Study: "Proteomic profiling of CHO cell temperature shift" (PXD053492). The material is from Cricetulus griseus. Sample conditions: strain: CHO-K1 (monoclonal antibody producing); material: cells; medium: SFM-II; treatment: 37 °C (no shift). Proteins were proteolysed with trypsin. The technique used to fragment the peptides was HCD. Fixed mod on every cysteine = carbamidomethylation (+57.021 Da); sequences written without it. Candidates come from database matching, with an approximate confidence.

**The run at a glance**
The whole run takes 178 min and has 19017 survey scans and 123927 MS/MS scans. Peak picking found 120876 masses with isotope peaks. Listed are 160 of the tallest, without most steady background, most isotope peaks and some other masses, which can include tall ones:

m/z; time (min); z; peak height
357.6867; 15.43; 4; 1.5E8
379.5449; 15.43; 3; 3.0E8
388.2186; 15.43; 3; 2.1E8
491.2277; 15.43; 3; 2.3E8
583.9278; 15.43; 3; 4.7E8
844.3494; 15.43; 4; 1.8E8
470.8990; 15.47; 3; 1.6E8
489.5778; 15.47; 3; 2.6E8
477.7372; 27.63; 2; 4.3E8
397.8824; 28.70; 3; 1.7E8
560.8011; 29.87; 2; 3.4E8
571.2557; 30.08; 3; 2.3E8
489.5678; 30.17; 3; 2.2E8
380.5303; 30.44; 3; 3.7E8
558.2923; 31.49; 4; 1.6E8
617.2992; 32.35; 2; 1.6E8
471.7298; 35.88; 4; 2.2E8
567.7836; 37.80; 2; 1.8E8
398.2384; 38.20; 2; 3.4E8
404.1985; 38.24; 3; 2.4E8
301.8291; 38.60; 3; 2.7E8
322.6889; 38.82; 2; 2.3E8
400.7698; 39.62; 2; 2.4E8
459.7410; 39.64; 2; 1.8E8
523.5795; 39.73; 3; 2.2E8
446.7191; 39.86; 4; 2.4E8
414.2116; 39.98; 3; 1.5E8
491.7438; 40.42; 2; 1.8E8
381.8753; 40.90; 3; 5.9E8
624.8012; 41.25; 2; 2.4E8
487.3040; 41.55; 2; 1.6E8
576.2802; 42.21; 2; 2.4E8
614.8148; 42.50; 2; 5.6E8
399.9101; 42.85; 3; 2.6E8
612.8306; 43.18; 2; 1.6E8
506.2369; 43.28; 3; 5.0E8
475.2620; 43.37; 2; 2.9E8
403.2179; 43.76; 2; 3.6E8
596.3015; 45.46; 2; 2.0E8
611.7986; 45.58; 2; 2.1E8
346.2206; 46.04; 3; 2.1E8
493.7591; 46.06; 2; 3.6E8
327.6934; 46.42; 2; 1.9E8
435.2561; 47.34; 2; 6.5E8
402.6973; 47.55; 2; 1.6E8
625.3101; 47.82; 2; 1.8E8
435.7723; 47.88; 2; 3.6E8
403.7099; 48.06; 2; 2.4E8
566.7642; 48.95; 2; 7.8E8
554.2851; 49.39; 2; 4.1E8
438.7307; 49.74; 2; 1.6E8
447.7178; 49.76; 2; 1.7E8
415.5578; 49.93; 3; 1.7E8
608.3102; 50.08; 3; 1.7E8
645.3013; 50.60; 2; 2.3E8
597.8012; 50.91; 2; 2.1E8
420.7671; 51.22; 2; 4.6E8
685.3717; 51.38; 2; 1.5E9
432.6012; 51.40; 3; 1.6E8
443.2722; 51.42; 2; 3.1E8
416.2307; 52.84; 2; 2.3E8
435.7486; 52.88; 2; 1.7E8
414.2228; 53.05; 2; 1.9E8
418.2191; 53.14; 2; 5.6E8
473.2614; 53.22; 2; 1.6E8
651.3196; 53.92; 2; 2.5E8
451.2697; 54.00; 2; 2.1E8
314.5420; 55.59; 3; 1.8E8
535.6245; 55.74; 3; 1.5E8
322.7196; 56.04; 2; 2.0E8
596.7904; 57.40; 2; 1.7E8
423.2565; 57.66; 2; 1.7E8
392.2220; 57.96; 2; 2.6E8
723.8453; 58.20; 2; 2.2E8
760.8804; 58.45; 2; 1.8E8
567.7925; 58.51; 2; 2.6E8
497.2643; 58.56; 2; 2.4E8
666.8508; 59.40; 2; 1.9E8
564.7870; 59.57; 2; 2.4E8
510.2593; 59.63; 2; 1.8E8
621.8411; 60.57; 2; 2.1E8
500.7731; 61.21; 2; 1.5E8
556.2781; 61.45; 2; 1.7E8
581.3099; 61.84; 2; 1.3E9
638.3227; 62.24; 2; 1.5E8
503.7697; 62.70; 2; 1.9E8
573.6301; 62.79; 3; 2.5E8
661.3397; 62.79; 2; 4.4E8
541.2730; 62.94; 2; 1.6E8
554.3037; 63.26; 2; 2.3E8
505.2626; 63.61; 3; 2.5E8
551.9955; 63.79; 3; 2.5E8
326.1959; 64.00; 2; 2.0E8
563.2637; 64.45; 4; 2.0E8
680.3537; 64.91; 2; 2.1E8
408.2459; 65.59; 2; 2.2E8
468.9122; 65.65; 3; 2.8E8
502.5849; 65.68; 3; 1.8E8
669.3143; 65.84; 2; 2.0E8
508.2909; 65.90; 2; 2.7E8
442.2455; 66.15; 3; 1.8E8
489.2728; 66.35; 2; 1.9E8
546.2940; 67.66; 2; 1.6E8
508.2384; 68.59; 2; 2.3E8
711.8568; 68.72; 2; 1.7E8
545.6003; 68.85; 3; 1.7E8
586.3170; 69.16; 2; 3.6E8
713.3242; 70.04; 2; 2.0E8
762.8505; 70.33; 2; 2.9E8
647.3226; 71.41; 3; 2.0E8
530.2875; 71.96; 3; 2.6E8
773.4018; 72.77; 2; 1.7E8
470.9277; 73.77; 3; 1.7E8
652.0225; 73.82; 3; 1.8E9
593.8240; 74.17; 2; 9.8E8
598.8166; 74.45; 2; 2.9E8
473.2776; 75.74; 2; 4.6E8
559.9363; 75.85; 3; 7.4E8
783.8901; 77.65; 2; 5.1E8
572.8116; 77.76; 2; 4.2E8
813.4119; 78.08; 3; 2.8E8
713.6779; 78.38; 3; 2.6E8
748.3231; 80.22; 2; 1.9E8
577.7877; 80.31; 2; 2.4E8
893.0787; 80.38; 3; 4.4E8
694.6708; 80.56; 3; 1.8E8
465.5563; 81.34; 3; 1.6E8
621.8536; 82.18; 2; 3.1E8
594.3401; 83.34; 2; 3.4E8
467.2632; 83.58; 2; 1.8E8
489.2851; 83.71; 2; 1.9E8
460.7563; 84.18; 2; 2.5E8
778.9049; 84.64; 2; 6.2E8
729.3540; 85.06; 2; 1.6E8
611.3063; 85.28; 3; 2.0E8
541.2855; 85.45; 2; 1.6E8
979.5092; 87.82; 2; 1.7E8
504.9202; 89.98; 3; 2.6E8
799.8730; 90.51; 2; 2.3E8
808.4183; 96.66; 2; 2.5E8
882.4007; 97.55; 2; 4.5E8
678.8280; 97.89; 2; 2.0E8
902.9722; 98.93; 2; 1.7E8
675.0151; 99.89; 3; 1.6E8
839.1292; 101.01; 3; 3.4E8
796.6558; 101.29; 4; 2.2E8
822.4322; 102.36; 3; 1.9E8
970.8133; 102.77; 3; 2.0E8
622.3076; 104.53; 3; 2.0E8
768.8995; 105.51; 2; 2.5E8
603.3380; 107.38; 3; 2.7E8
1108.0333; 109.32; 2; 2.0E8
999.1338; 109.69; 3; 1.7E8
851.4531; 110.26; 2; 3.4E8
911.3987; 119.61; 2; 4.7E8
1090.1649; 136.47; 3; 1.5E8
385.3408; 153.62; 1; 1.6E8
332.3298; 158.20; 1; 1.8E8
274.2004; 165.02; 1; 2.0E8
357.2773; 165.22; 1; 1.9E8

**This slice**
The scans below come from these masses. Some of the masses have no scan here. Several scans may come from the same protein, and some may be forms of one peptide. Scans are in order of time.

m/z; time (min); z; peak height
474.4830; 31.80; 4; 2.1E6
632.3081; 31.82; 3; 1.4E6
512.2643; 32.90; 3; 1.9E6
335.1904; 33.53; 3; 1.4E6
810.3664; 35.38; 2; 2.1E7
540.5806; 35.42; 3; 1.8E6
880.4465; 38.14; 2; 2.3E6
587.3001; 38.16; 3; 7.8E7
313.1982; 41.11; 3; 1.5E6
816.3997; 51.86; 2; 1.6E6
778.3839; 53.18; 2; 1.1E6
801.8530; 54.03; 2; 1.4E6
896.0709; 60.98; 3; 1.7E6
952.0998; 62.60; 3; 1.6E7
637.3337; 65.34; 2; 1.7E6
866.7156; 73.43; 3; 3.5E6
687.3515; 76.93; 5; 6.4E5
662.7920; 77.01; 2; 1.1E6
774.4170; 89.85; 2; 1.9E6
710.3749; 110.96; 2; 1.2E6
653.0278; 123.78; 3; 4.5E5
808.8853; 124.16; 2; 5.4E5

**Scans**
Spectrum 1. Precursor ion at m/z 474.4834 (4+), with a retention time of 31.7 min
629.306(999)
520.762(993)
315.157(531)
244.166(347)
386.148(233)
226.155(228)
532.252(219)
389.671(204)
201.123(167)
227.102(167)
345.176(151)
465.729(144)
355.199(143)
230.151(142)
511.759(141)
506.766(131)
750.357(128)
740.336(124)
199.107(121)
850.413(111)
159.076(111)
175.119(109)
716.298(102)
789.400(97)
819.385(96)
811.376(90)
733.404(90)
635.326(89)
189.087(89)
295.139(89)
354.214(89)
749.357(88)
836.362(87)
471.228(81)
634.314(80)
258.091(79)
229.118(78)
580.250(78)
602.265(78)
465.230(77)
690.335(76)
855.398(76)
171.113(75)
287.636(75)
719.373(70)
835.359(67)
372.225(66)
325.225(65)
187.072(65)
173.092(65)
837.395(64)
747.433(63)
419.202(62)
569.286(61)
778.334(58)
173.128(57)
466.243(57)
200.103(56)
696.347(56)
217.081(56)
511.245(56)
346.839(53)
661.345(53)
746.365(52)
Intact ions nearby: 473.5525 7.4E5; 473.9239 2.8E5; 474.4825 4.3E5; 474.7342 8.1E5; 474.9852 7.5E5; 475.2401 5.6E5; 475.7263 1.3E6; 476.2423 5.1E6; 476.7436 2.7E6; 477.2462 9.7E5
Candidate peptides:
- TKDPCNPKVPEPCQPK (0.99)
Source protein: Cornifin alpha (LOC100760951, A0A8C2LP27)
Matched peaks: 173.092 = b3++; 199.107 = int(PE-CO); 226.155 = y2-H2O+; 227.102 = int(PE); 230.151 = b2+; 244.166 = y2+; 258.091 = int(PC); 315.157 = y5++; 325.225 = int(PKV); 345.176 = b3+; 354.214 = y3-H2O+; 355.199 = y3-NH3+; 372.225 = y3+; 386.148 = int(PCQ); 419.202 = y7-H2O++; 471.228 = b8++; 511.759 = b9-H2O++; 520.762 = b9++; 532.252 = y4+; 569.286 = b10++; 602.265 = b5+; 629.306 = y5+; 696.347 = int(PCNPKV); 716.298 = b6+; 740.336 = y6-H2O+; 837.395 = y7-H2O+; 855.398 = y7+

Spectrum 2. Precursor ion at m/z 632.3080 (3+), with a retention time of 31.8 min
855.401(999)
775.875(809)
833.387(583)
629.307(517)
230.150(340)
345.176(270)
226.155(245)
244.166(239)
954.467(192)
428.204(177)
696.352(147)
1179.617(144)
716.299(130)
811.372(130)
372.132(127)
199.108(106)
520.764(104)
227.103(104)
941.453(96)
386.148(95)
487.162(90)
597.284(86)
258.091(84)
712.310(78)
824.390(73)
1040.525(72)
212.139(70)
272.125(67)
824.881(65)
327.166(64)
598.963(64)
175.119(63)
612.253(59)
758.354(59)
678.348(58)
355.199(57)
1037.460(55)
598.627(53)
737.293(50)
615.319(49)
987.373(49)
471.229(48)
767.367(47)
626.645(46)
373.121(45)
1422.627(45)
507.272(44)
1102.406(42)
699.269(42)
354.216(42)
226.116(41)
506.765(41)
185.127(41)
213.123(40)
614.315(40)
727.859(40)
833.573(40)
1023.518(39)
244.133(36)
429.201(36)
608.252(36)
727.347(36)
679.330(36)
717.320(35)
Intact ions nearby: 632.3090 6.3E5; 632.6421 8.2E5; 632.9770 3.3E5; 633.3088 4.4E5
The same neutral mass as scan 1, at another charge and at about the same time. Shared peaks include that scan's b2+, b3+, b6+, b8++, b9++, y2+, y5+ and y7+.
Candidate peptides:
- TKDPCNPKVPEPCQPK (0.99)
Source protein: Cornifin alpha (LOC100760951, A0A8C2LP27)
Matched peaks: 199.108 = int(PE-CO); 212.139 = b2-H2O+; 213.123 = b2-NH3+; 226.116 = int(QP); 226.155 = y2-H2O+; 227.103 = int(PE); 230.150 = b2+; 244.166 = y2+; 258.091 = int(PC); 327.166 = b3-H2O+; 345.176 = b3+; 354.216 = y3-H2O+; 355.199 = y3-NH3+; 372.132 = int(PCN); 386.148 = int(PCQ); 428.204 = y7++; 471.229 = b8++; 487.162 = int(DPCN); 520.764 = b9++; 597.284 = int(PCNPK); 598.627 = y15+++; 598.963 = y15+++ M+1; 629.307 = y5+; 696.352 = int(PCNPKV); 699.269 = b6-NH3+; 716.299 = b6+; 727.347 = y12++; 758.354 = y6+; 767.367 = y13-NH3++; 775.875 = y13++; 824.390 = y14-H2O++; 824.881 = y14-NH3++; 833.387 = y14++; 855.401 = y7+; 941.453 = b8+; 954.467 = y8+; 1040.525 = b9+; 1179.617 = y10+

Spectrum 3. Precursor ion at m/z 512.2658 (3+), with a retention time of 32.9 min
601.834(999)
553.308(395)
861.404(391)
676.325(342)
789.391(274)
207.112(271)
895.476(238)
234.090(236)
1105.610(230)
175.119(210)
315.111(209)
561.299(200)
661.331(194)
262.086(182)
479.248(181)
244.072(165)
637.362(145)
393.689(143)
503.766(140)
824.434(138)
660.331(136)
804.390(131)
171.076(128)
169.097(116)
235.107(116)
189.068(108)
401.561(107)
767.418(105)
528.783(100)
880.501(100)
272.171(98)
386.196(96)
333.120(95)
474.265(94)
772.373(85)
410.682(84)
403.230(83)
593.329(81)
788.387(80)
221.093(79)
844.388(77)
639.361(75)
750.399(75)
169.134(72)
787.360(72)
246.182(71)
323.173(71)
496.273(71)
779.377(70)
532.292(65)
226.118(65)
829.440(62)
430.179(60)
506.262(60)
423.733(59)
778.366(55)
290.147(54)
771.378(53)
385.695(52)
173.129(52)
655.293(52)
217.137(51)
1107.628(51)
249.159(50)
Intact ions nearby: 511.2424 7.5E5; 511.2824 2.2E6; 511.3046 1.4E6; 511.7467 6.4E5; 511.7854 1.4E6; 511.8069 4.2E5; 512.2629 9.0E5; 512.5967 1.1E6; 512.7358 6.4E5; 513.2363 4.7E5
Candidate peptides:
- CTAPPQLQQHQVK (0.99)
Source protein: Cornifin alpha (LOC100760951, A0A8C2LP27)
Matched peaks: 234.090 = a2+; 244.072 = b2-H2O+; 246.182 = y2+; 262.086 = b2+; 315.111 = b3-H2O+; 323.173 = int(PPQ); 333.120 = b3+; 401.561 = y10+++; 430.179 = b4+; 496.273 = y8-NH3++; 506.262 = precursor-H2O+++; 553.308 = y9++; 593.329 = y10-NH3++; 601.834 = y10++; 637.362 = y11++; 639.361 = y5+; 655.293 = b6+; 750.399 = y6-NH3+; 767.418 = y6+; 880.501 = y7+; 1105.610 = y9+

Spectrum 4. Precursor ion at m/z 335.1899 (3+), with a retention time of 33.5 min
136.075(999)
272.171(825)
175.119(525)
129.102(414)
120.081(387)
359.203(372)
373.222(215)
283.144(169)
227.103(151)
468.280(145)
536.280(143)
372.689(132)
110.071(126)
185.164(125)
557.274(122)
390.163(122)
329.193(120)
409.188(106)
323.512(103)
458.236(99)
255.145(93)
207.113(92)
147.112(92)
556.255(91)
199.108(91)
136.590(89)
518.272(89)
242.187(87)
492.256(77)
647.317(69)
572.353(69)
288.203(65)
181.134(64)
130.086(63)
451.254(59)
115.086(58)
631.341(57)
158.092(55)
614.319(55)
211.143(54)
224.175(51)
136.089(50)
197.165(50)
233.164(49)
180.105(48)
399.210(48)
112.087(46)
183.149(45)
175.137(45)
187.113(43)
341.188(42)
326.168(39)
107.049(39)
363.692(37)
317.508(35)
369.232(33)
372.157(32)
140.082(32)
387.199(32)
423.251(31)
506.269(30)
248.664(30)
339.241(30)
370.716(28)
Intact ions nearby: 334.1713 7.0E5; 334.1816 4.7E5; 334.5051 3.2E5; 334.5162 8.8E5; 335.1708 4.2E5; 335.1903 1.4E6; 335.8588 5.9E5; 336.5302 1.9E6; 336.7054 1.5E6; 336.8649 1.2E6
Candidate peptides:
- KLPEYTPR (0.99)
Source protein: Protein RCC2 (Rcc2, A0A3L7I8Y1)
Matched peaks: 112.087 = R-NH3 immonium; 136.075 = Y immonium; 136.590 = y2++; 158.092 = y1-NH3+; 175.119 = y1+; 183.149 = int(LP-CO); 187.113 = y3++; 199.108 = int(TP); 211.143 = int(LP); 224.175 = b2-H2O+; 227.103 = int(PE); 242.187 = b2+; 255.145 = y2-NH3+; 272.171 = y2+; 329.193 = precursor-H2O+++; 339.241 = b3+; 372.157 = int(PEY-H2O); 372.689 = y6-H2O++; 373.222 = y3+; 390.163 = int(PEY); 451.254 = b4-NH3+; 468.280 = b4+; 518.272 = y4-H2O+; 536.280 = y4+; 614.319 = b5-NH3+; 631.341 = b5+; 647.317 = y5-H2O+

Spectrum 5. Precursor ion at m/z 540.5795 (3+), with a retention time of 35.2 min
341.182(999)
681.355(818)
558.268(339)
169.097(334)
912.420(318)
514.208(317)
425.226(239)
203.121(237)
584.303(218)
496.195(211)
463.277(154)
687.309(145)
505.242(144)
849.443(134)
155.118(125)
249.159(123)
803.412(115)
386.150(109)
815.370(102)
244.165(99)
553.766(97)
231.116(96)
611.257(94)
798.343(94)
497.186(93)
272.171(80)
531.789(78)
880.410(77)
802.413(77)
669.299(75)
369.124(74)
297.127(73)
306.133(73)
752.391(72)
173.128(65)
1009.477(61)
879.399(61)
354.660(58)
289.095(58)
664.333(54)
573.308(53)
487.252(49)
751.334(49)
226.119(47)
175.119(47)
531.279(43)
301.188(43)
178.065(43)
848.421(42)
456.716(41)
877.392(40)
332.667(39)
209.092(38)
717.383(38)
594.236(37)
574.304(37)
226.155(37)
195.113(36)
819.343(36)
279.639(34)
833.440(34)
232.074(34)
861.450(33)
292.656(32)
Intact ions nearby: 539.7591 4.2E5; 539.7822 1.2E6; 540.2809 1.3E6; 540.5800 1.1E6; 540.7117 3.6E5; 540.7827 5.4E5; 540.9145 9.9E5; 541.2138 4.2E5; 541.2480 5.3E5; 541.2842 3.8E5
Candidate peptides:
- QPCQPPPQEPCGPK (0.99)
Source protein: Cornifin alpha (LOC100760951, A0A8C2LP27)
Matched peaks: 209.092 = b2-NH3+; 226.119 = b2+; 226.155 = y2-H2O+; 244.165 = y2+; 279.639 = y5++; 301.188 = y3+; 369.124 = b3-NH3+; 386.150 = b3+; 456.716 = y8++; 496.195 = b4-H2O+; 497.186 = b4-NH3+; 505.242 = y9++; 514.208 = b4+; 553.766 = y10++; 558.268 = y5+; 594.236 = b5-NH3+; 611.257 = b5+; 669.299 = y6-H2O+; 687.309 = y6+; 798.343 = y7-NH3+; 815.370 = y7+; 912.420 = y8+; 1009.477 = y9+

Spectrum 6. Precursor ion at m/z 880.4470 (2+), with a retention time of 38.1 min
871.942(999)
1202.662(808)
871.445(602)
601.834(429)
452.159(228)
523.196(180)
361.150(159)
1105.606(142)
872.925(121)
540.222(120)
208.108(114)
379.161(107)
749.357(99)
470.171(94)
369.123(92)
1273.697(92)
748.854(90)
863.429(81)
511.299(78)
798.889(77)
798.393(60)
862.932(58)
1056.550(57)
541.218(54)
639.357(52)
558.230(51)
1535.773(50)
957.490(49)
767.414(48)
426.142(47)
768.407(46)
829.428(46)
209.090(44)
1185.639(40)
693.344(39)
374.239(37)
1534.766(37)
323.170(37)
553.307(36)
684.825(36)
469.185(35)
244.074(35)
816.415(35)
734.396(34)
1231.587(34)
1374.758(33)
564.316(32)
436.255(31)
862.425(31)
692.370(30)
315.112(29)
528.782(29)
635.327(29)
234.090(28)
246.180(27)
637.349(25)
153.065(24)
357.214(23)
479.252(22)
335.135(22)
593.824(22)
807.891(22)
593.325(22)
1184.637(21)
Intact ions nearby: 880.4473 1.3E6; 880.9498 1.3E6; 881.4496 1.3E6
Compared with scan 3, the neutral mass is about 225.10 Da heavier. Recurring here: that scan's y2+, y5+, y6+, y9+, y9++, y10++ and y11++. Shifted by that mass: scan 3's b3+ to 558.230 (b5+ here).
Candidate peptides:
- QPCTAPPQLQQHQVK (0.99)
Source protein: Cornifin alpha (LOC100760951, A0A8C2LP27)
Matched peaks: 208.108 = b2-H2O+; 209.090 = b2-NH3+; 246.180 = y2+; 323.170 = int(PPQ); 357.214 = y3-NH3+; 369.123 = b3-NH3+; 374.239 = y3+; 436.255 = int(PPQL); 469.185 = b4-H2O+; 470.171 = b4-NH3+; 511.299 = y4+; 540.222 = b5-H2O+; 553.307 = y9++; 558.230 = b5+; 564.316 = int(PPQLQ); 593.325 = y10-NH3++; 593.824 = y10-NH3++ M+1; 601.834 = y10++; 637.349 = y11++; 639.357 = y5+; 684.825 = b12-H2O++; 692.370 = int(PPQLQQ); 748.854 = b13-H2O++; 749.357 = b13-H2O++ M+1; 767.414 = y6+; 798.393 = b14-H2O++; 798.889 = b14-NH3++; 816.415 = y14++; 871.445 = precursor-H2O++; 871.942 = precursor-NH3++; 1105.606 = y9+; 1185.639 = y10-NH3+; 1202.662 = y10+; 1231.587 = b11-H2O+; 1273.697 = y11+; 1374.758 = y12+; 1534.766 = y13+; 1535.773 = y13+ M+1

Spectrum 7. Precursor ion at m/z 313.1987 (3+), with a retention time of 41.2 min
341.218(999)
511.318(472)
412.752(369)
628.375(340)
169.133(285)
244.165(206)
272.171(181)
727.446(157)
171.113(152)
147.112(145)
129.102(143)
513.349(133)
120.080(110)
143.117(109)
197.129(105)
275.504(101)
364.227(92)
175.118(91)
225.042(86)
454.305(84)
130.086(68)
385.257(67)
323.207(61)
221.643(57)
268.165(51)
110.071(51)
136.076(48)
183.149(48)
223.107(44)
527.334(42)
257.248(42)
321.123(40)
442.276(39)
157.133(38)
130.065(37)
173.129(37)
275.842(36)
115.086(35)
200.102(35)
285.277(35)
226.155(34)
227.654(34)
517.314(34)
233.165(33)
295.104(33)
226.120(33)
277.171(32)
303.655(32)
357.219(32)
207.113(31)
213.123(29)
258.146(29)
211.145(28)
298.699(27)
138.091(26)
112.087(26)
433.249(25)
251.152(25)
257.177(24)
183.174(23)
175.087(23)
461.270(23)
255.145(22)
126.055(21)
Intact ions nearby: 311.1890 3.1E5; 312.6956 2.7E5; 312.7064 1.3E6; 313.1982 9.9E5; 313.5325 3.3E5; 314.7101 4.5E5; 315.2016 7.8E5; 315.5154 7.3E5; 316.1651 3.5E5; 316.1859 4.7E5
Candidate peptides:
- IPVDKLPR (0.99)
Source protein: NAD-dependent protein deacylase sirtuin-5, mitochondrial (Sirt5, A0A8C2LSF5)
Matched peaks: 112.087 = R-NH3 immonium; 175.118 = y1+; 183.149 = a2+; 211.145 = b2+; 255.145 = y2-NH3+; 257.177 = y4++; 268.165 = b5-H2O++; 272.171 = y2+; 275.504 = y7+++; 277.171 = b5++; 364.227 = y6++; 385.257 = y3+; 412.752 = y7++; 513.349 = y4+; 628.375 = y5+; 727.446 = y6+

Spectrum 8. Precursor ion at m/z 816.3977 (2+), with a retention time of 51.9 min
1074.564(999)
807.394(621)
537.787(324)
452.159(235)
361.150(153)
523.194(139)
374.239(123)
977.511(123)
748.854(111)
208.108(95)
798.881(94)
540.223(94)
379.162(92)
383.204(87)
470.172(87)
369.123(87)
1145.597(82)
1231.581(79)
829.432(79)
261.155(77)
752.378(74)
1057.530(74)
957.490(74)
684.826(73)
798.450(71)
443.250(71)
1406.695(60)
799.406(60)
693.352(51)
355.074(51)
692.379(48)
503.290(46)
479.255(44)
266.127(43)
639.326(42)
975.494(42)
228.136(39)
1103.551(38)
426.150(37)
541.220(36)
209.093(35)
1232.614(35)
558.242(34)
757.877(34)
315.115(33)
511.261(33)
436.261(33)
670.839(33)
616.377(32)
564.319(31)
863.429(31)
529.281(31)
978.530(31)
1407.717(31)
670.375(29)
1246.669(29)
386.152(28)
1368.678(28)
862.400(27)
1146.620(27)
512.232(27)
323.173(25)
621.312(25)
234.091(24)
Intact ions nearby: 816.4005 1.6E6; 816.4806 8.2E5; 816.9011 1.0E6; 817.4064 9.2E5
Relative to scan 6, the neutral mass is about 128.10 Da lighter. Shared peaks include scan 6's b5+. Shifted by that mass: scan 6's y4+ to 383.204 (y3+ here), y5+ to 511.261 (y4+ here), y6+ to 639.326 (y5+ here), y9+ to 977.511 (y8+ here), y10+ to 1074.564 (y9+ here).
Candidate peptides:
- QPCTAPPQLQQHQV (0.99)
Source protein: Cornifin alpha (LOC100760951, A0A8C2LP27)
Matched peaks: 208.108 = b2-H2O+; 209.093 = b2-NH3+; 228.136 = y2-H2O+; 266.127 = int(QH); 323.173 = int(PPQ); 369.123 = b3-NH3+; 383.204 = y3+; 386.152 = b3+; 436.261 = int(PPQL); 470.172 = b4-NH3+; 511.261 = y4+; 529.281 = y9-NH3++; 537.787 = y9++; 540.223 = b5-H2O+; 541.220 = b5-NH3+; 558.242 = b5+; 564.319 = int(PPQLQ); 639.326 = y5+; 684.826 = b12-H2O++; 692.379 = int(PPQLQQ); 748.854 = b13-H2O++; 752.378 = y13++; 757.877 = b13++; 807.394 = precursor-H2O++; 862.400 = b8-H2O+; 863.429 = y7-NH3+; 975.494 = b9-H2O+; 977.511 = y8+; 1057.530 = y9-NH3+; 1074.564 = y9+; 1103.551 = b10-H2O+; 1145.597 = y10+; 1231.581 = b11-H2O+; 1246.669 = y11+; 1368.678 = b12-H2O+; 1406.695 = y12+

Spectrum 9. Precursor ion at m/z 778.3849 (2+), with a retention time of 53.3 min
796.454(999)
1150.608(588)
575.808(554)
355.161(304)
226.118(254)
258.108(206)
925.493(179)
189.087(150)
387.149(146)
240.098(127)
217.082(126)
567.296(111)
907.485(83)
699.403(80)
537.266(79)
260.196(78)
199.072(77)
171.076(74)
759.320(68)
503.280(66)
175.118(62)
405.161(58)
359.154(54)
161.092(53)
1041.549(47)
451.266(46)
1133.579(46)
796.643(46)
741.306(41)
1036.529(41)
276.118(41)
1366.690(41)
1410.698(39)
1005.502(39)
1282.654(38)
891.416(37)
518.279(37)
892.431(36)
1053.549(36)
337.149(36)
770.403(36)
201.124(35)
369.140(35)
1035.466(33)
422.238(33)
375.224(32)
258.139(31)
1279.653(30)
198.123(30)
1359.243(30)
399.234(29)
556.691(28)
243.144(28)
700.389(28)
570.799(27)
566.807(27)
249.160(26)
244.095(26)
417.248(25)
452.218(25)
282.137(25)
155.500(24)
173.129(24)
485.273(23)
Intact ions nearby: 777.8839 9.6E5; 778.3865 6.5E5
Candidate peptides:
- STSEPQEPPVQDLK selected as M+1 (0.99)
Source protein: Breast cancer anti-estrogen resistance protein 1 (Bcar1, A0A9J7FPK5)
Matched peaks: 161.092 = a2+; 171.076 = b2-H2O+; 189.087 = b2+; 198.123 = int(PQ-CO); 199.072 = int(SE-H2O); 217.082 = int(SE); 226.118 = int(PQ); 258.108 = b3-H2O+; 260.196 = y2+; 276.118 = b3+; 337.149 = int(EPQ-H2O); 355.161 = int(EPQ); 375.224 = y3+; 387.149 = b4-H2O+; 405.161 = b4+; 422.238 = int(PPVQ); 485.273 = y4-H2O+; 503.280 = y4+; 518.279 = y9-H2O++; 537.266 = int(PPVQD); 566.807 = y10-H2O++; 567.296 = y10-NH3++; 575.808 = y10++; 699.403 = y6+; 741.306 = b7-H2O+; 759.320 = b7+; 796.454 = y7+; 907.485 = y8-H2O+; 925.493 = y8+; 1035.466 = b10-NH3+; 1036.529 = y9-NH3+; 1053.549 = y9+; 1133.579 = y10-NH3+; 1150.608 = y10+; 1279.653 = y11+; 1366.690 = y12+

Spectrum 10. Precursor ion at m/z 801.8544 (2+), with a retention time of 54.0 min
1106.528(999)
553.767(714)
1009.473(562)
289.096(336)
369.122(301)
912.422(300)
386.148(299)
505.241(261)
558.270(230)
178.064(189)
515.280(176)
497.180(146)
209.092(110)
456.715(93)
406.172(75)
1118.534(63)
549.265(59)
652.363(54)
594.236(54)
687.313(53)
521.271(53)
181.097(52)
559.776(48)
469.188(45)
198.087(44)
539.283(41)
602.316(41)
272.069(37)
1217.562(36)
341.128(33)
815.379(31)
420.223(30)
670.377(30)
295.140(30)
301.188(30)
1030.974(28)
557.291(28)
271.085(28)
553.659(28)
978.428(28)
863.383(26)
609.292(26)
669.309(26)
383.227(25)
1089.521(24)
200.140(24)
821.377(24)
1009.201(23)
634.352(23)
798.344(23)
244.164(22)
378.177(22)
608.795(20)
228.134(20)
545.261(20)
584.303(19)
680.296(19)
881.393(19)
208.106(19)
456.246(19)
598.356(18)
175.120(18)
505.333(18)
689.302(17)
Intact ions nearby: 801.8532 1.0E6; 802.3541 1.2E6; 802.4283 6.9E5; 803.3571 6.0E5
Compared with scan 5, this peptide measures about 17.02 Da lighter. Shared peaks include scan 5's y3+, y5+, y6+, y8+, y8++, y9+, y9++ and y10++. Moved by the same mass: that scan's b2+ to 209.092, b3+ to 369.122, b4+ to 497.180, b5+ to 594.236.
Candidate peptides:
- [-17.0265]-QPCQPPPQEPCGPK (0.99)
Source protein: Cornifin alpha (LOC100760951, A0A8C2LP27)
Matched peaks: 181.097 = a2+; 209.092 = b2+; 244.164 = y2+; 289.096 = int(CQ); 301.188 = y3+; 341.128 = a3+; 369.122 = b3+; 386.148 = int(PCQ); 420.223 = int(QPPP); 456.715 = y8++; 469.188 = a4+; 497.180 = b4+; 505.241 = y9++; 549.265 = int(PPPQE); 553.767 = y10++; 558.270 = y5+; 594.236 = b5+; 608.795 = y11-H2O++; 609.292 = y11-H2O++ M+1; 687.313 = y6+; 689.302 = y12-NH3++; 798.344 = y7-NH3+; 912.422 = y8+; 1009.473 = y9+; 1106.528 = y10+; 1217.562 = y11-NH3+

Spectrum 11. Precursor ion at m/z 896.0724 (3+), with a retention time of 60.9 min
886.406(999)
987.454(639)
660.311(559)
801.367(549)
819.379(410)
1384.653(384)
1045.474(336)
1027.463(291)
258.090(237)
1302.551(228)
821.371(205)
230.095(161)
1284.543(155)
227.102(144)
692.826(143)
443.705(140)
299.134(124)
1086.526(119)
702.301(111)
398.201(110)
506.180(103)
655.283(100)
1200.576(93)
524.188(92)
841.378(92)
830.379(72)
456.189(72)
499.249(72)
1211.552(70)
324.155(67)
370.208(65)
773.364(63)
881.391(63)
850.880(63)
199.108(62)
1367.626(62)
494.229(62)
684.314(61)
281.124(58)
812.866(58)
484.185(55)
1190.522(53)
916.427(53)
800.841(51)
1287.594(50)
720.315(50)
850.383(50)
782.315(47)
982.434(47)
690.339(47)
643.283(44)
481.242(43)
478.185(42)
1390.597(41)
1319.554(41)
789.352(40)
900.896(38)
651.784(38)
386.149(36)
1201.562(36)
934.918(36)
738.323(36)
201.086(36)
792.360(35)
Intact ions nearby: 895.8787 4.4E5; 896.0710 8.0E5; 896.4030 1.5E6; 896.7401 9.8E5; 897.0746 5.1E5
Candidate peptides:
- EPCHPVVPEPCPSNVTPEPCQQK (0.99)
Source protein: Cornifin alpha (LOC100760951, A0A8C2LP27)
Matched peaks: 199.108 = a2+; 227.102 = b2+; 230.095 = int(PC-CO); 258.090 = int(PC); 281.124 = int(PSN-H2O); 299.134 = int(PSN); 324.155 = int(PEP); 386.149 = int(PCQ); 398.201 = int(PSNV); 443.705 = y7++; 484.185 = int(PEPC); 494.229 = y8++; 499.249 = int(PSNVT); 506.180 = b4-H2O+; 524.188 = b4+; 643.283 = y5-NH3+; 651.784 = b11++; 655.283 = int(PCPSNV); 660.311 = y5+; 684.314 = y12-NH3++; 690.339 = int(PCHPVV); 692.826 = y12++; 702.301 = b6-H2O+; 720.315 = b6+; 789.352 = y6+; 800.841 = b14++; 801.367 = b7-H2O+; 812.866 = y14-NH3++; 819.379 = b7+; 821.371 = y14++; 841.378 = b15-H2O++; 850.383 = b15++; 850.880 = b15++ M+1; 886.406 = y7+; 900.896 = b16++; 916.427 = b8+; 987.454 = y8+; 1027.463 = b9-H2O+; 1045.474 = b9+; 1086.526 = y9+; 1200.576 = y10+; 1284.543 = b11-H2O+; 1287.594 = y11+; 1302.551 = b11+; 1367.626 = y12-NH3+; 1384.653 = y12+

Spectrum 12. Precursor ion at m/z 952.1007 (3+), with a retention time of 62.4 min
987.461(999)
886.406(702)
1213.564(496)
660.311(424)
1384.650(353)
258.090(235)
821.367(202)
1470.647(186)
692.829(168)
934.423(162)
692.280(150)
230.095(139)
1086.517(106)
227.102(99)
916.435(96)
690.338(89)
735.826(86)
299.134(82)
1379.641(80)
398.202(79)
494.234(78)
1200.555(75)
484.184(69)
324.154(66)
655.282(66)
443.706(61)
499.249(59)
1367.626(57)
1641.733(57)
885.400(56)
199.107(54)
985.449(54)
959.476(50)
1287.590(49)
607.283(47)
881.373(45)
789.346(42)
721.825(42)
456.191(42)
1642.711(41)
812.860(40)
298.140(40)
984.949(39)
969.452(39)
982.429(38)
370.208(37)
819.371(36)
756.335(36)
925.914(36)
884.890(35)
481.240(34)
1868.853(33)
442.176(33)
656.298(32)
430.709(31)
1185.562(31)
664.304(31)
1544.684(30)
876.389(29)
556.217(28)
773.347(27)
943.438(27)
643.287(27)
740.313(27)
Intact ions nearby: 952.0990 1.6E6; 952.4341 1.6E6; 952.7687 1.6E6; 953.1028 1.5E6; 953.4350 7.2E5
Against scan 11, the neutral mass is about 168.08 Da heavier. Recurring here: scan 11's y7+, y7++, y9+, y10+, y11+, y12+, y12++ and y14++. Shifted by that mass, divided by the ion's charge: that scan's b4+ to 692.280 (b6+ here), b7+ to 987.461 (b9+ here), b9+ to 1213.564 (b11+ here), b11+ to 1470.647 (b13+ here), b11++ to 735.826 (b13++ here).
Candidate peptides:
- APEPCHPVVPEPCPSNVTPEPCQQK (0.99)
Source protein: Cornifin alpha (LOC100760951, A0A8C2LP27)
Matched peaks: 199.107 = int(TP); 227.102 = int(PE); 230.095 = int(PC-CO); 258.090 = int(PC); 298.140 = b3+; 299.134 = int(PSN); 324.154 = int(PEP); 398.202 = int(PSNV); 442.176 = int(PCPS); 443.706 = y7++; 484.184 = int(PEPC); 494.234 = b9++; 499.249 = int(PSNVT); 556.217 = int(PCPSN); 607.283 = b11++; 643.287 = y5-NH3+; 655.282 = int(PCPSNV); 660.311 = y5+; 690.338 = int(PCHPVV); 692.280 = b6+; 692.829 = y12++; 735.826 = b13++; 812.860 = y14-NH3++; 821.367 = y14++; 884.890 = b16++; 885.400 = b16++ M+1; 886.406 = y7+; 925.914 = b17-NH3++; 934.423 = b17++; 959.476 = a9+; 969.452 = b9-H2O+; 984.949 = b18++; 985.449 = b18++ M+1; 987.461 = b9+; 1086.517 = y9+; 1185.562 = a11+; 1200.555 = y10+; 1213.564 = b11+; 1287.590 = y11+; 1367.626 = y12-NH3+; 1384.650 = y12+; 1470.647 = b13+; 1544.684 = y13+; 1641.733 = y14+

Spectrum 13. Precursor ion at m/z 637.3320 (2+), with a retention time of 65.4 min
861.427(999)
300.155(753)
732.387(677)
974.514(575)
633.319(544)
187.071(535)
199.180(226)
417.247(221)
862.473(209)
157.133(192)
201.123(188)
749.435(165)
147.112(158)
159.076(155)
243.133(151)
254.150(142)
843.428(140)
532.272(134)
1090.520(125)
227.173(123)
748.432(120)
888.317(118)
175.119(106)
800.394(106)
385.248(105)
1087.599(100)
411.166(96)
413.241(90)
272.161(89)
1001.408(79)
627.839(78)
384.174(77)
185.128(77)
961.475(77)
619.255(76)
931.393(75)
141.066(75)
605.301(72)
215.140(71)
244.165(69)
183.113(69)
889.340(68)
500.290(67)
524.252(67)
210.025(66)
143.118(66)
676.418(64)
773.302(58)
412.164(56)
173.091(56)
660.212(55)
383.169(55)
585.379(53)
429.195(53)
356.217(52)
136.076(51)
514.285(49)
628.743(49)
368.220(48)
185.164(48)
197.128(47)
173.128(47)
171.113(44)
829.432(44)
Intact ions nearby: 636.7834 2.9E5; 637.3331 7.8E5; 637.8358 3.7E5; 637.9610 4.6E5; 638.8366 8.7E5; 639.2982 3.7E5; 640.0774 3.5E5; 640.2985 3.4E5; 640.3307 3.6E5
Candidate peptides:
- GELLEVTDGNVK (0.99)
Source protein: N-alpha-acetyltransferase 25, NatB auxiliary subunit (Naa25, G3H283)
Matched peaks: 147.112 = y1+; 159.076 = a2+; 173.128 = int(VT-CO); 183.113 = int(VT-H2O); 187.071 = b2+; 199.180 = int(LL-CO); 201.123 = int(VT); 215.140 = int(EL-CO); 227.173 = int(LL); 243.133 = int(EL); 272.161 = a3+; 300.155 = b3+; 356.217 = int(ELL); 413.241 = b4+; 417.247 = y4+; 532.272 = y5+; 633.319 = y6+; 732.387 = y7+; 861.427 = y8+; 974.514 = y9+; 1087.599 = y10+

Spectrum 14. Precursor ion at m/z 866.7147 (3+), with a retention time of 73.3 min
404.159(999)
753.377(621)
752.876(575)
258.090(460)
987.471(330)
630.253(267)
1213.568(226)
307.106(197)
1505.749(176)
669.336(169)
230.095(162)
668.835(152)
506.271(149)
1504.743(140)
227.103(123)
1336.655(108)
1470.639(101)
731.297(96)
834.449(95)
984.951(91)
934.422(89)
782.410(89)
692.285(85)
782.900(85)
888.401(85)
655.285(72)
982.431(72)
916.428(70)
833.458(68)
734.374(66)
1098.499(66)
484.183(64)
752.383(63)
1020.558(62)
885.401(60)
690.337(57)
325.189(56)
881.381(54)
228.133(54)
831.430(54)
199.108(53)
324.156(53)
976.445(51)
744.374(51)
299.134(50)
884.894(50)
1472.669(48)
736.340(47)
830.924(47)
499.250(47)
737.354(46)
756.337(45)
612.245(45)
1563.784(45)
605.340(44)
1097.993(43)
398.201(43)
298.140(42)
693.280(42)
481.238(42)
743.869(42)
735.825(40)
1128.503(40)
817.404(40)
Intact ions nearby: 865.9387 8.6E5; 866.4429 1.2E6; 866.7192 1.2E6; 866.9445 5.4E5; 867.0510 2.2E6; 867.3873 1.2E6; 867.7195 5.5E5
Relative to scan 12, the neutral mass is about 256.16 Da lighter. Recurring here: that scan's b6+, b9+, b11+, b13+, b13++, b16++, b17++ and b18++. Moved by the same mass: scan 12's y5+ to 404.159 (y3+ here), y7+ to 630.253 (y5+ here), y12+ to 1128.503 (y10+ here).
Candidate peptides:
- APEPCHPVVPEPCPSNVTPEPCQ (0.99)
Source protein: Cornifin alpha (LOC100760951, A0A8C2LP27)
Matched peaks: 298.140 = b3+; 299.134 = int(PSN); 307.106 = y2+; 324.156 = int(PEP); 398.201 = int(PSNV); 404.159 = y3+; 484.183 = int(PEPC); 499.250 = int(PSNVT); 612.245 = y5-H2O+; 630.253 = y5+; 655.285 = int(PCPSNV); 690.337 = int(PCHPVV); 692.285 = b6+; 731.297 = y6+; 735.825 = b13++; 884.894 = b16++; 885.401 = b16++ M+1; 888.401 = b8+; 934.422 = b17++; 976.445 = b18-NH3++; 984.951 = b18++; 987.471 = b9+; 1097.993 = b20++; 1098.499 = b20++ M+1; 1128.503 = y10+; 1213.568 = b11+; 1470.639 = b13+

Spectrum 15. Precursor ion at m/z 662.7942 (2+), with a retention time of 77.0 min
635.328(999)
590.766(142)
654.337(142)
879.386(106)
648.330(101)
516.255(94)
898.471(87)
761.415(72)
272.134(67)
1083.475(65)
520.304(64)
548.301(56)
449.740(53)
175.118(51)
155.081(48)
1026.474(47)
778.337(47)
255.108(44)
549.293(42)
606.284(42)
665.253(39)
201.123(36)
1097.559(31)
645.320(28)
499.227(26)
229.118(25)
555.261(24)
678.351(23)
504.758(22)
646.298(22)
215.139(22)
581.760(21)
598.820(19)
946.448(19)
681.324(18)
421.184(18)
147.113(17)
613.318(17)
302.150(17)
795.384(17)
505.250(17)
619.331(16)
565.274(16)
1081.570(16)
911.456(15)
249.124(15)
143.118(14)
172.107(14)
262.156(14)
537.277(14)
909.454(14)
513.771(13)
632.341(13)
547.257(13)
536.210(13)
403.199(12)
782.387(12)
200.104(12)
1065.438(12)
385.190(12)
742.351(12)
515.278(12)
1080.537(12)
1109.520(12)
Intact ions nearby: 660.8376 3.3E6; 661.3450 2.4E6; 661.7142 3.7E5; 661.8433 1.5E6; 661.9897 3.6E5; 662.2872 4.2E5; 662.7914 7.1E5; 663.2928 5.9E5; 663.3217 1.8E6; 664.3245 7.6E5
Candidate peptides:
- GSPGFTLEDMDR (0.99)
Source protein: Breast cancer anti-estrogen resistance protein 1 (Bcar1, A0A9J7FPK5)
Matched peaks: 175.118 = y1+; 272.134 = y2-H2O+; 421.184 = y3+; 536.210 = y4+; 581.760 = y10-H2O++; 590.766 = y10++; 665.253 = y5+; 778.337 = y6+; 879.386 = y7+; 1083.475 = y9+

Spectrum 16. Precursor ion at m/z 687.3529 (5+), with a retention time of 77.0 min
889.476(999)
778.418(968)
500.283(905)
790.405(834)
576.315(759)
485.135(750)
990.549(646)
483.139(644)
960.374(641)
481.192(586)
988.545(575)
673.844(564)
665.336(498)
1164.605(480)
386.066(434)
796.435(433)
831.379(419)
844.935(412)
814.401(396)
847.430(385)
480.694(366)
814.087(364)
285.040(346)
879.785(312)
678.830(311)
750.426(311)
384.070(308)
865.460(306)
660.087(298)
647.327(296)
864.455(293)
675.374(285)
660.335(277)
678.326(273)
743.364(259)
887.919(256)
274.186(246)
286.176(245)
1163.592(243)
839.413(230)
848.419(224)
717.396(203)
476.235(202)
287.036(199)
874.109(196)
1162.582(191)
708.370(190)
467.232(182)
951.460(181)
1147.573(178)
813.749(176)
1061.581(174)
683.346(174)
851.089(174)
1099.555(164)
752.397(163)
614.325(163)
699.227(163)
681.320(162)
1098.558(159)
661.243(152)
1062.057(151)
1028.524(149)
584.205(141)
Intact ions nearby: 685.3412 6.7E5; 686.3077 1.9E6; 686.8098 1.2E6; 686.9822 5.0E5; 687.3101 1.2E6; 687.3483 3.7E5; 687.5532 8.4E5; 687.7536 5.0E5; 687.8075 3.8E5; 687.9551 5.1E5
Candidate peptides:
- EGAARPTLPTGQMPSHLGATLPIGQHAAGDPEVR (0.90)
Source protein: SHC-transforming protein 1 (Shc1, G3HC68)
Matched peaks: 274.186 = y2+; 286.176 = int(ATL); 467.232 = b5-H2O+; 476.235 = y9++; 500.283 = y4+; 647.327 = b13-NH3++; 665.336 = b7-H2O+; 673.844 = y13++; 683.346 = b7+; 708.370 = y21+++; 743.364 = y7+; 778.418 = b8-H2O+; 796.435 = b8+; 813.749 = y24+++; 814.087 = y24+++ M+1; 814.401 = y8+; 844.935 = y17++; 847.430 = y25+++; 879.785 = y26+++; 951.460 = y9+; 1062.057 = y21++; 1162.582 = b12-NH3+; 1163.592 = b12-NH3+ M+1

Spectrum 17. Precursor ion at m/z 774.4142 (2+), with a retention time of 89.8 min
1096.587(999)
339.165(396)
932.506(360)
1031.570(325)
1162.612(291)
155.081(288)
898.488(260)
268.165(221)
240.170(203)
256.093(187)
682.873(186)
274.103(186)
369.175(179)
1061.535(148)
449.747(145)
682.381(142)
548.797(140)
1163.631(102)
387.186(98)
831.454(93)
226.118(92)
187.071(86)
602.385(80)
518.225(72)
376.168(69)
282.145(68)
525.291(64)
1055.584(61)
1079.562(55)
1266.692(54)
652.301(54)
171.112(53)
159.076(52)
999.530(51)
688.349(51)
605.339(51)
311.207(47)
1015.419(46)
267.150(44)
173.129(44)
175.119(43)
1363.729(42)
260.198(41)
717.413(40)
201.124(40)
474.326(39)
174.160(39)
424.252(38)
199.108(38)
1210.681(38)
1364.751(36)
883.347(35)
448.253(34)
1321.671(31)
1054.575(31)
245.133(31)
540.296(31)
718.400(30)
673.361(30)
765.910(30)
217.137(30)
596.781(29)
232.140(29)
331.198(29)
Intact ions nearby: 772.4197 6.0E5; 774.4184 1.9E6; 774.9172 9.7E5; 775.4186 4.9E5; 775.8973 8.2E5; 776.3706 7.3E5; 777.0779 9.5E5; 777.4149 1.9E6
Candidate peptides:
- [+42.0106]-AAPGLPTPLYGHVGR (0.99)
Source protein: Methyltransferase HEMK2 (N6amt1, A0A8C2QGD3)
Matched peaks: 175.119 = y1+; 226.118 = int(APG); 232.140 = y2+; 268.165 = int(PGL); 282.145 = b3+; 339.165 = b4+; 449.747 = y8++; 525.291 = y5+; 548.797 = y10++; 605.339 = y11++; 682.381 = y13++; 688.349 = y6+; 765.910 = precursor-NH3++; 898.488 = y8+; 999.530 = y9+; 1079.562 = y10-NH3+; 1096.587 = y10+; 1266.692 = y12+
Likely also present: DASLMVTNDGATILK, 2+, precursor 774.90. Ions: 187.071 = b2+; 260.198 = y2+; 274.103 = b3+; 387.186 = b4+; 474.326 = y4+; 518.225 = b5+; 602.385 = y6+; 717.413 = y7+; 831.454 = y8+; 932.506 = y9+; 1031.570 = y10+; 1162.612 = y11+

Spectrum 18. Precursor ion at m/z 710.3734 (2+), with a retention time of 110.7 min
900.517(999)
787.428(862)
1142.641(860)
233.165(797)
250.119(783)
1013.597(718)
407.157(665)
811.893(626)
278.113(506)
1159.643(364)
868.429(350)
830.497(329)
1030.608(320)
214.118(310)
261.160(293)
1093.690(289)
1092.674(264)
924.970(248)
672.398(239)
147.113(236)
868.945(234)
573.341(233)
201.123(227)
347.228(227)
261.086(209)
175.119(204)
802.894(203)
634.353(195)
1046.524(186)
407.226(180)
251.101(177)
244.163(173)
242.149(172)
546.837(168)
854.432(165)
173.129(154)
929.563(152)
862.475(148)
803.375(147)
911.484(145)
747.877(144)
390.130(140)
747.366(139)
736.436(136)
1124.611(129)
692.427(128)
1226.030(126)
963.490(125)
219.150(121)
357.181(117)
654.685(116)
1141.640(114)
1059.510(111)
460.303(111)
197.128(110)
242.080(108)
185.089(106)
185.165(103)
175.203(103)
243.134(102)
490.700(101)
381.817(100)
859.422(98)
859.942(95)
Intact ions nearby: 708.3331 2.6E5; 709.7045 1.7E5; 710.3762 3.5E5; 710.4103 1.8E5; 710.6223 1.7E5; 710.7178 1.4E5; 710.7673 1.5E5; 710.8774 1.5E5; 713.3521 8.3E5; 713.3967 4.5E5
Candidate peptides:
- NYELLDVVEAVR (0.99)
Source protein: E3 ubiquitin-protein ligase RNF31 (Rnf31, G3HDE2)
Matched peaks: 175.119 = y1+; 250.119 = a2+; 261.086 = b2-NH3+; 278.113 = b2+; 390.130 = b3-NH3+; 407.157 = b3+; 573.341 = y5+; 672.398 = y6+; 787.428 = y7+; 900.517 = y8+; 1013.597 = y9+; 1124.611 = y10-H2O+; 1142.641 = y10+

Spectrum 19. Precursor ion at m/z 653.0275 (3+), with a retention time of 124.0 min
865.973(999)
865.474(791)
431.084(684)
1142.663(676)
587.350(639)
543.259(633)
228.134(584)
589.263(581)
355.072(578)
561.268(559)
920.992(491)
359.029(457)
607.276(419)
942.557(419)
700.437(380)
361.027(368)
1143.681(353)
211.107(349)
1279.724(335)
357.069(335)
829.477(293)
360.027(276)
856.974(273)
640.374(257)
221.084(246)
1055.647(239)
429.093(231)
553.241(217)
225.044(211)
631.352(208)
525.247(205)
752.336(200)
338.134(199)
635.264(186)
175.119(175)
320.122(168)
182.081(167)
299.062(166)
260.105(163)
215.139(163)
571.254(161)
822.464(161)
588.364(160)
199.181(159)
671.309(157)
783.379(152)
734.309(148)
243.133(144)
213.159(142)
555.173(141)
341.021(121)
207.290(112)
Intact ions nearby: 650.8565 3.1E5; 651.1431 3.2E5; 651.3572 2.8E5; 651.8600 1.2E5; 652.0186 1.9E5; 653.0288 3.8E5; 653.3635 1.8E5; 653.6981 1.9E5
Candidate peptides:
- VQSSYLHSLLEIGELLR (0.99)
Source protein: N-alpha-acetyltransferase 25, NatB auxiliary subunit (Naa25, G3H283)
Matched peaks: 175.119 = y1+; 211.107 = b2-NH3+; 228.134 = b2+; 320.122 = int(SSY-H2O); 338.134 = int(SSY); 587.350 = y5+; 640.374 = y11++; 700.437 = y6+; 829.477 = y7+; 856.974 = y15-NH3++; 865.474 = y15++; 865.973 = y15++ M+1; 920.992 = y16-NH3++; 942.557 = y8+; 1055.647 = y9+; 1142.663 = y10+; 1279.724 = y11+

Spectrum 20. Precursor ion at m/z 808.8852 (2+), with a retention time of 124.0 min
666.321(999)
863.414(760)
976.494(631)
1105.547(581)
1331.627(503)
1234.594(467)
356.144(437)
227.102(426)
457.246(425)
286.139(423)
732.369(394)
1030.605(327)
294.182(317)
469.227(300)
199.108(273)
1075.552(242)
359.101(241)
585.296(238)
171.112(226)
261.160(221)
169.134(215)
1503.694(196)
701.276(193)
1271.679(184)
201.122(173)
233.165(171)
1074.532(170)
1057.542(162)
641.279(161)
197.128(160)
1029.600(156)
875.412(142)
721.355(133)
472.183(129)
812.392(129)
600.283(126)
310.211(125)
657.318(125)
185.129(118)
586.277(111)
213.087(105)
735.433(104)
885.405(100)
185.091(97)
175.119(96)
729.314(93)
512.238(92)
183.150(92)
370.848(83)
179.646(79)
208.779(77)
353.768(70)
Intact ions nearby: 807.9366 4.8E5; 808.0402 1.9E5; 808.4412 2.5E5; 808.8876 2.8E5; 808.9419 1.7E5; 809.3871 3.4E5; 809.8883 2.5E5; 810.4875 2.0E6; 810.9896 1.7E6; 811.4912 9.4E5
Candidate peptides:
- LGDPEELMFQYFK (0.99)
Source protein: N-alpha-acetyltransferase 25, NatB auxiliary subunit (Naa25, G3H283)
Matched peaks: 171.112 = b2+; 185.091 = int(DP-CO); 199.108 = int(PE-CO); 213.087 = int(DP); 227.102 = int(PE); 286.139 = b3+; 294.182 = y2+; 356.144 = int(PEE); 457.246 = y3+; 469.227 = int(PEEL); 512.238 = b5+; 585.296 = y4+; 641.279 = b6+; 657.318 = y10-H2O++; 666.321 = y10++; 732.369 = y5+; 863.414 = y6+; 885.405 = b8+; 976.494 = y7+; 1105.547 = y8+; 1234.594 = y9+; 1331.627 = y10+; 1503.694 = y12+

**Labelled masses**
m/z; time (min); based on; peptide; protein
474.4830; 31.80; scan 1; TKDPCNPKVPEPCQPK; Cornifin alpha (A0A8C2LP27)
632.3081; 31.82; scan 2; TKDPCNPKVPEPCQPK; Cornifin alpha (A0A8C2LP27)
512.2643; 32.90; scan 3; CTAPPQLQQHQVK; Cornifin alpha (A0A8C2LP27)
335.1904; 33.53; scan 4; KLPEYTPR; Rcc2
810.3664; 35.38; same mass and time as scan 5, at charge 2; QPCQPPPQEPCGPK; Cornifin alpha (A0A8C2LP27)
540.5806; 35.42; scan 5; QPCQPPPQEPCGPK; Cornifin alpha (A0A8C2LP27)
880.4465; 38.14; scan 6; QPCTAPPQLQQHQVK; Cornifin alpha (A0A8C2LP27)
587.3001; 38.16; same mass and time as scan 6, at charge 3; QPCTAPPQLQQHQVK; Cornifin alpha (A0A8C2LP27)
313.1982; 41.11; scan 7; IPVDKLPR; Sirt5
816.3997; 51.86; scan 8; QPCTAPPQLQQHQV; Cornifin alpha (A0A8C2LP27)
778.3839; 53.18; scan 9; STSEPQEPPVQDLK selected as M+1; Bcar1
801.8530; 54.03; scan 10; [-17.0265]-QPCQPPPQEPCGPK; Cornifin alpha (A0A8C2LP27)
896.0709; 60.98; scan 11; EPCHPVVPEPCPSNVTPEPCQQK; Cornifin alpha (A0A8C2LP27)
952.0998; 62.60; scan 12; APEPCHPVVPEPCPSNVTPEPCQQK; Cornifin alpha (A0A8C2LP27)
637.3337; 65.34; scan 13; GELLEVTDGNVK; Naa25
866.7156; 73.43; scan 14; APEPCHPVVPEPCPSNVTPEPCQ; Cornifin alpha (A0A8C2LP27)
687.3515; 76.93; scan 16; EGAARPTLPTGQMPSHLGATLPIGQHAAGDPEVR; Shc1
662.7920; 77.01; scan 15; GSPGFTLEDMDR; Bcar1
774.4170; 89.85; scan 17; [+42.0106]-AAPGLPTPLYGHVGR; N6amt1
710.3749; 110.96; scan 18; NYELLDVVEAVR; Rnf31
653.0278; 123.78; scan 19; VQSSYLHSLLEIGELLR; Naa25
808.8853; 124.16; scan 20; LGDPEELMFQYFK; Naa25

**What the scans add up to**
- Scans 1, 2, 3, 5, 6, 8, 10, 11, 12 and 14: 8 peptides of Cornifin alpha (LOC100760951, A0A8C2LP27). These scans cover residues 8-52 and 101-125 of its 129 residues.
- Scans 9 and 15: 2 peptides of Breast cancer anti-estrogen resistance protein 1 (Bcar1, A0A9J7FPK5). These scans cover residues 542-555 and 617-628 of its 920 residues.
- Scans 13, 19 and 20: 3 peptides of N-alpha-acetyltransferase 25, NatB auxiliary subunit (Naa25, G3H283). These scans cover residues 345-357, 821-832 and 945-961 of its 972 residues.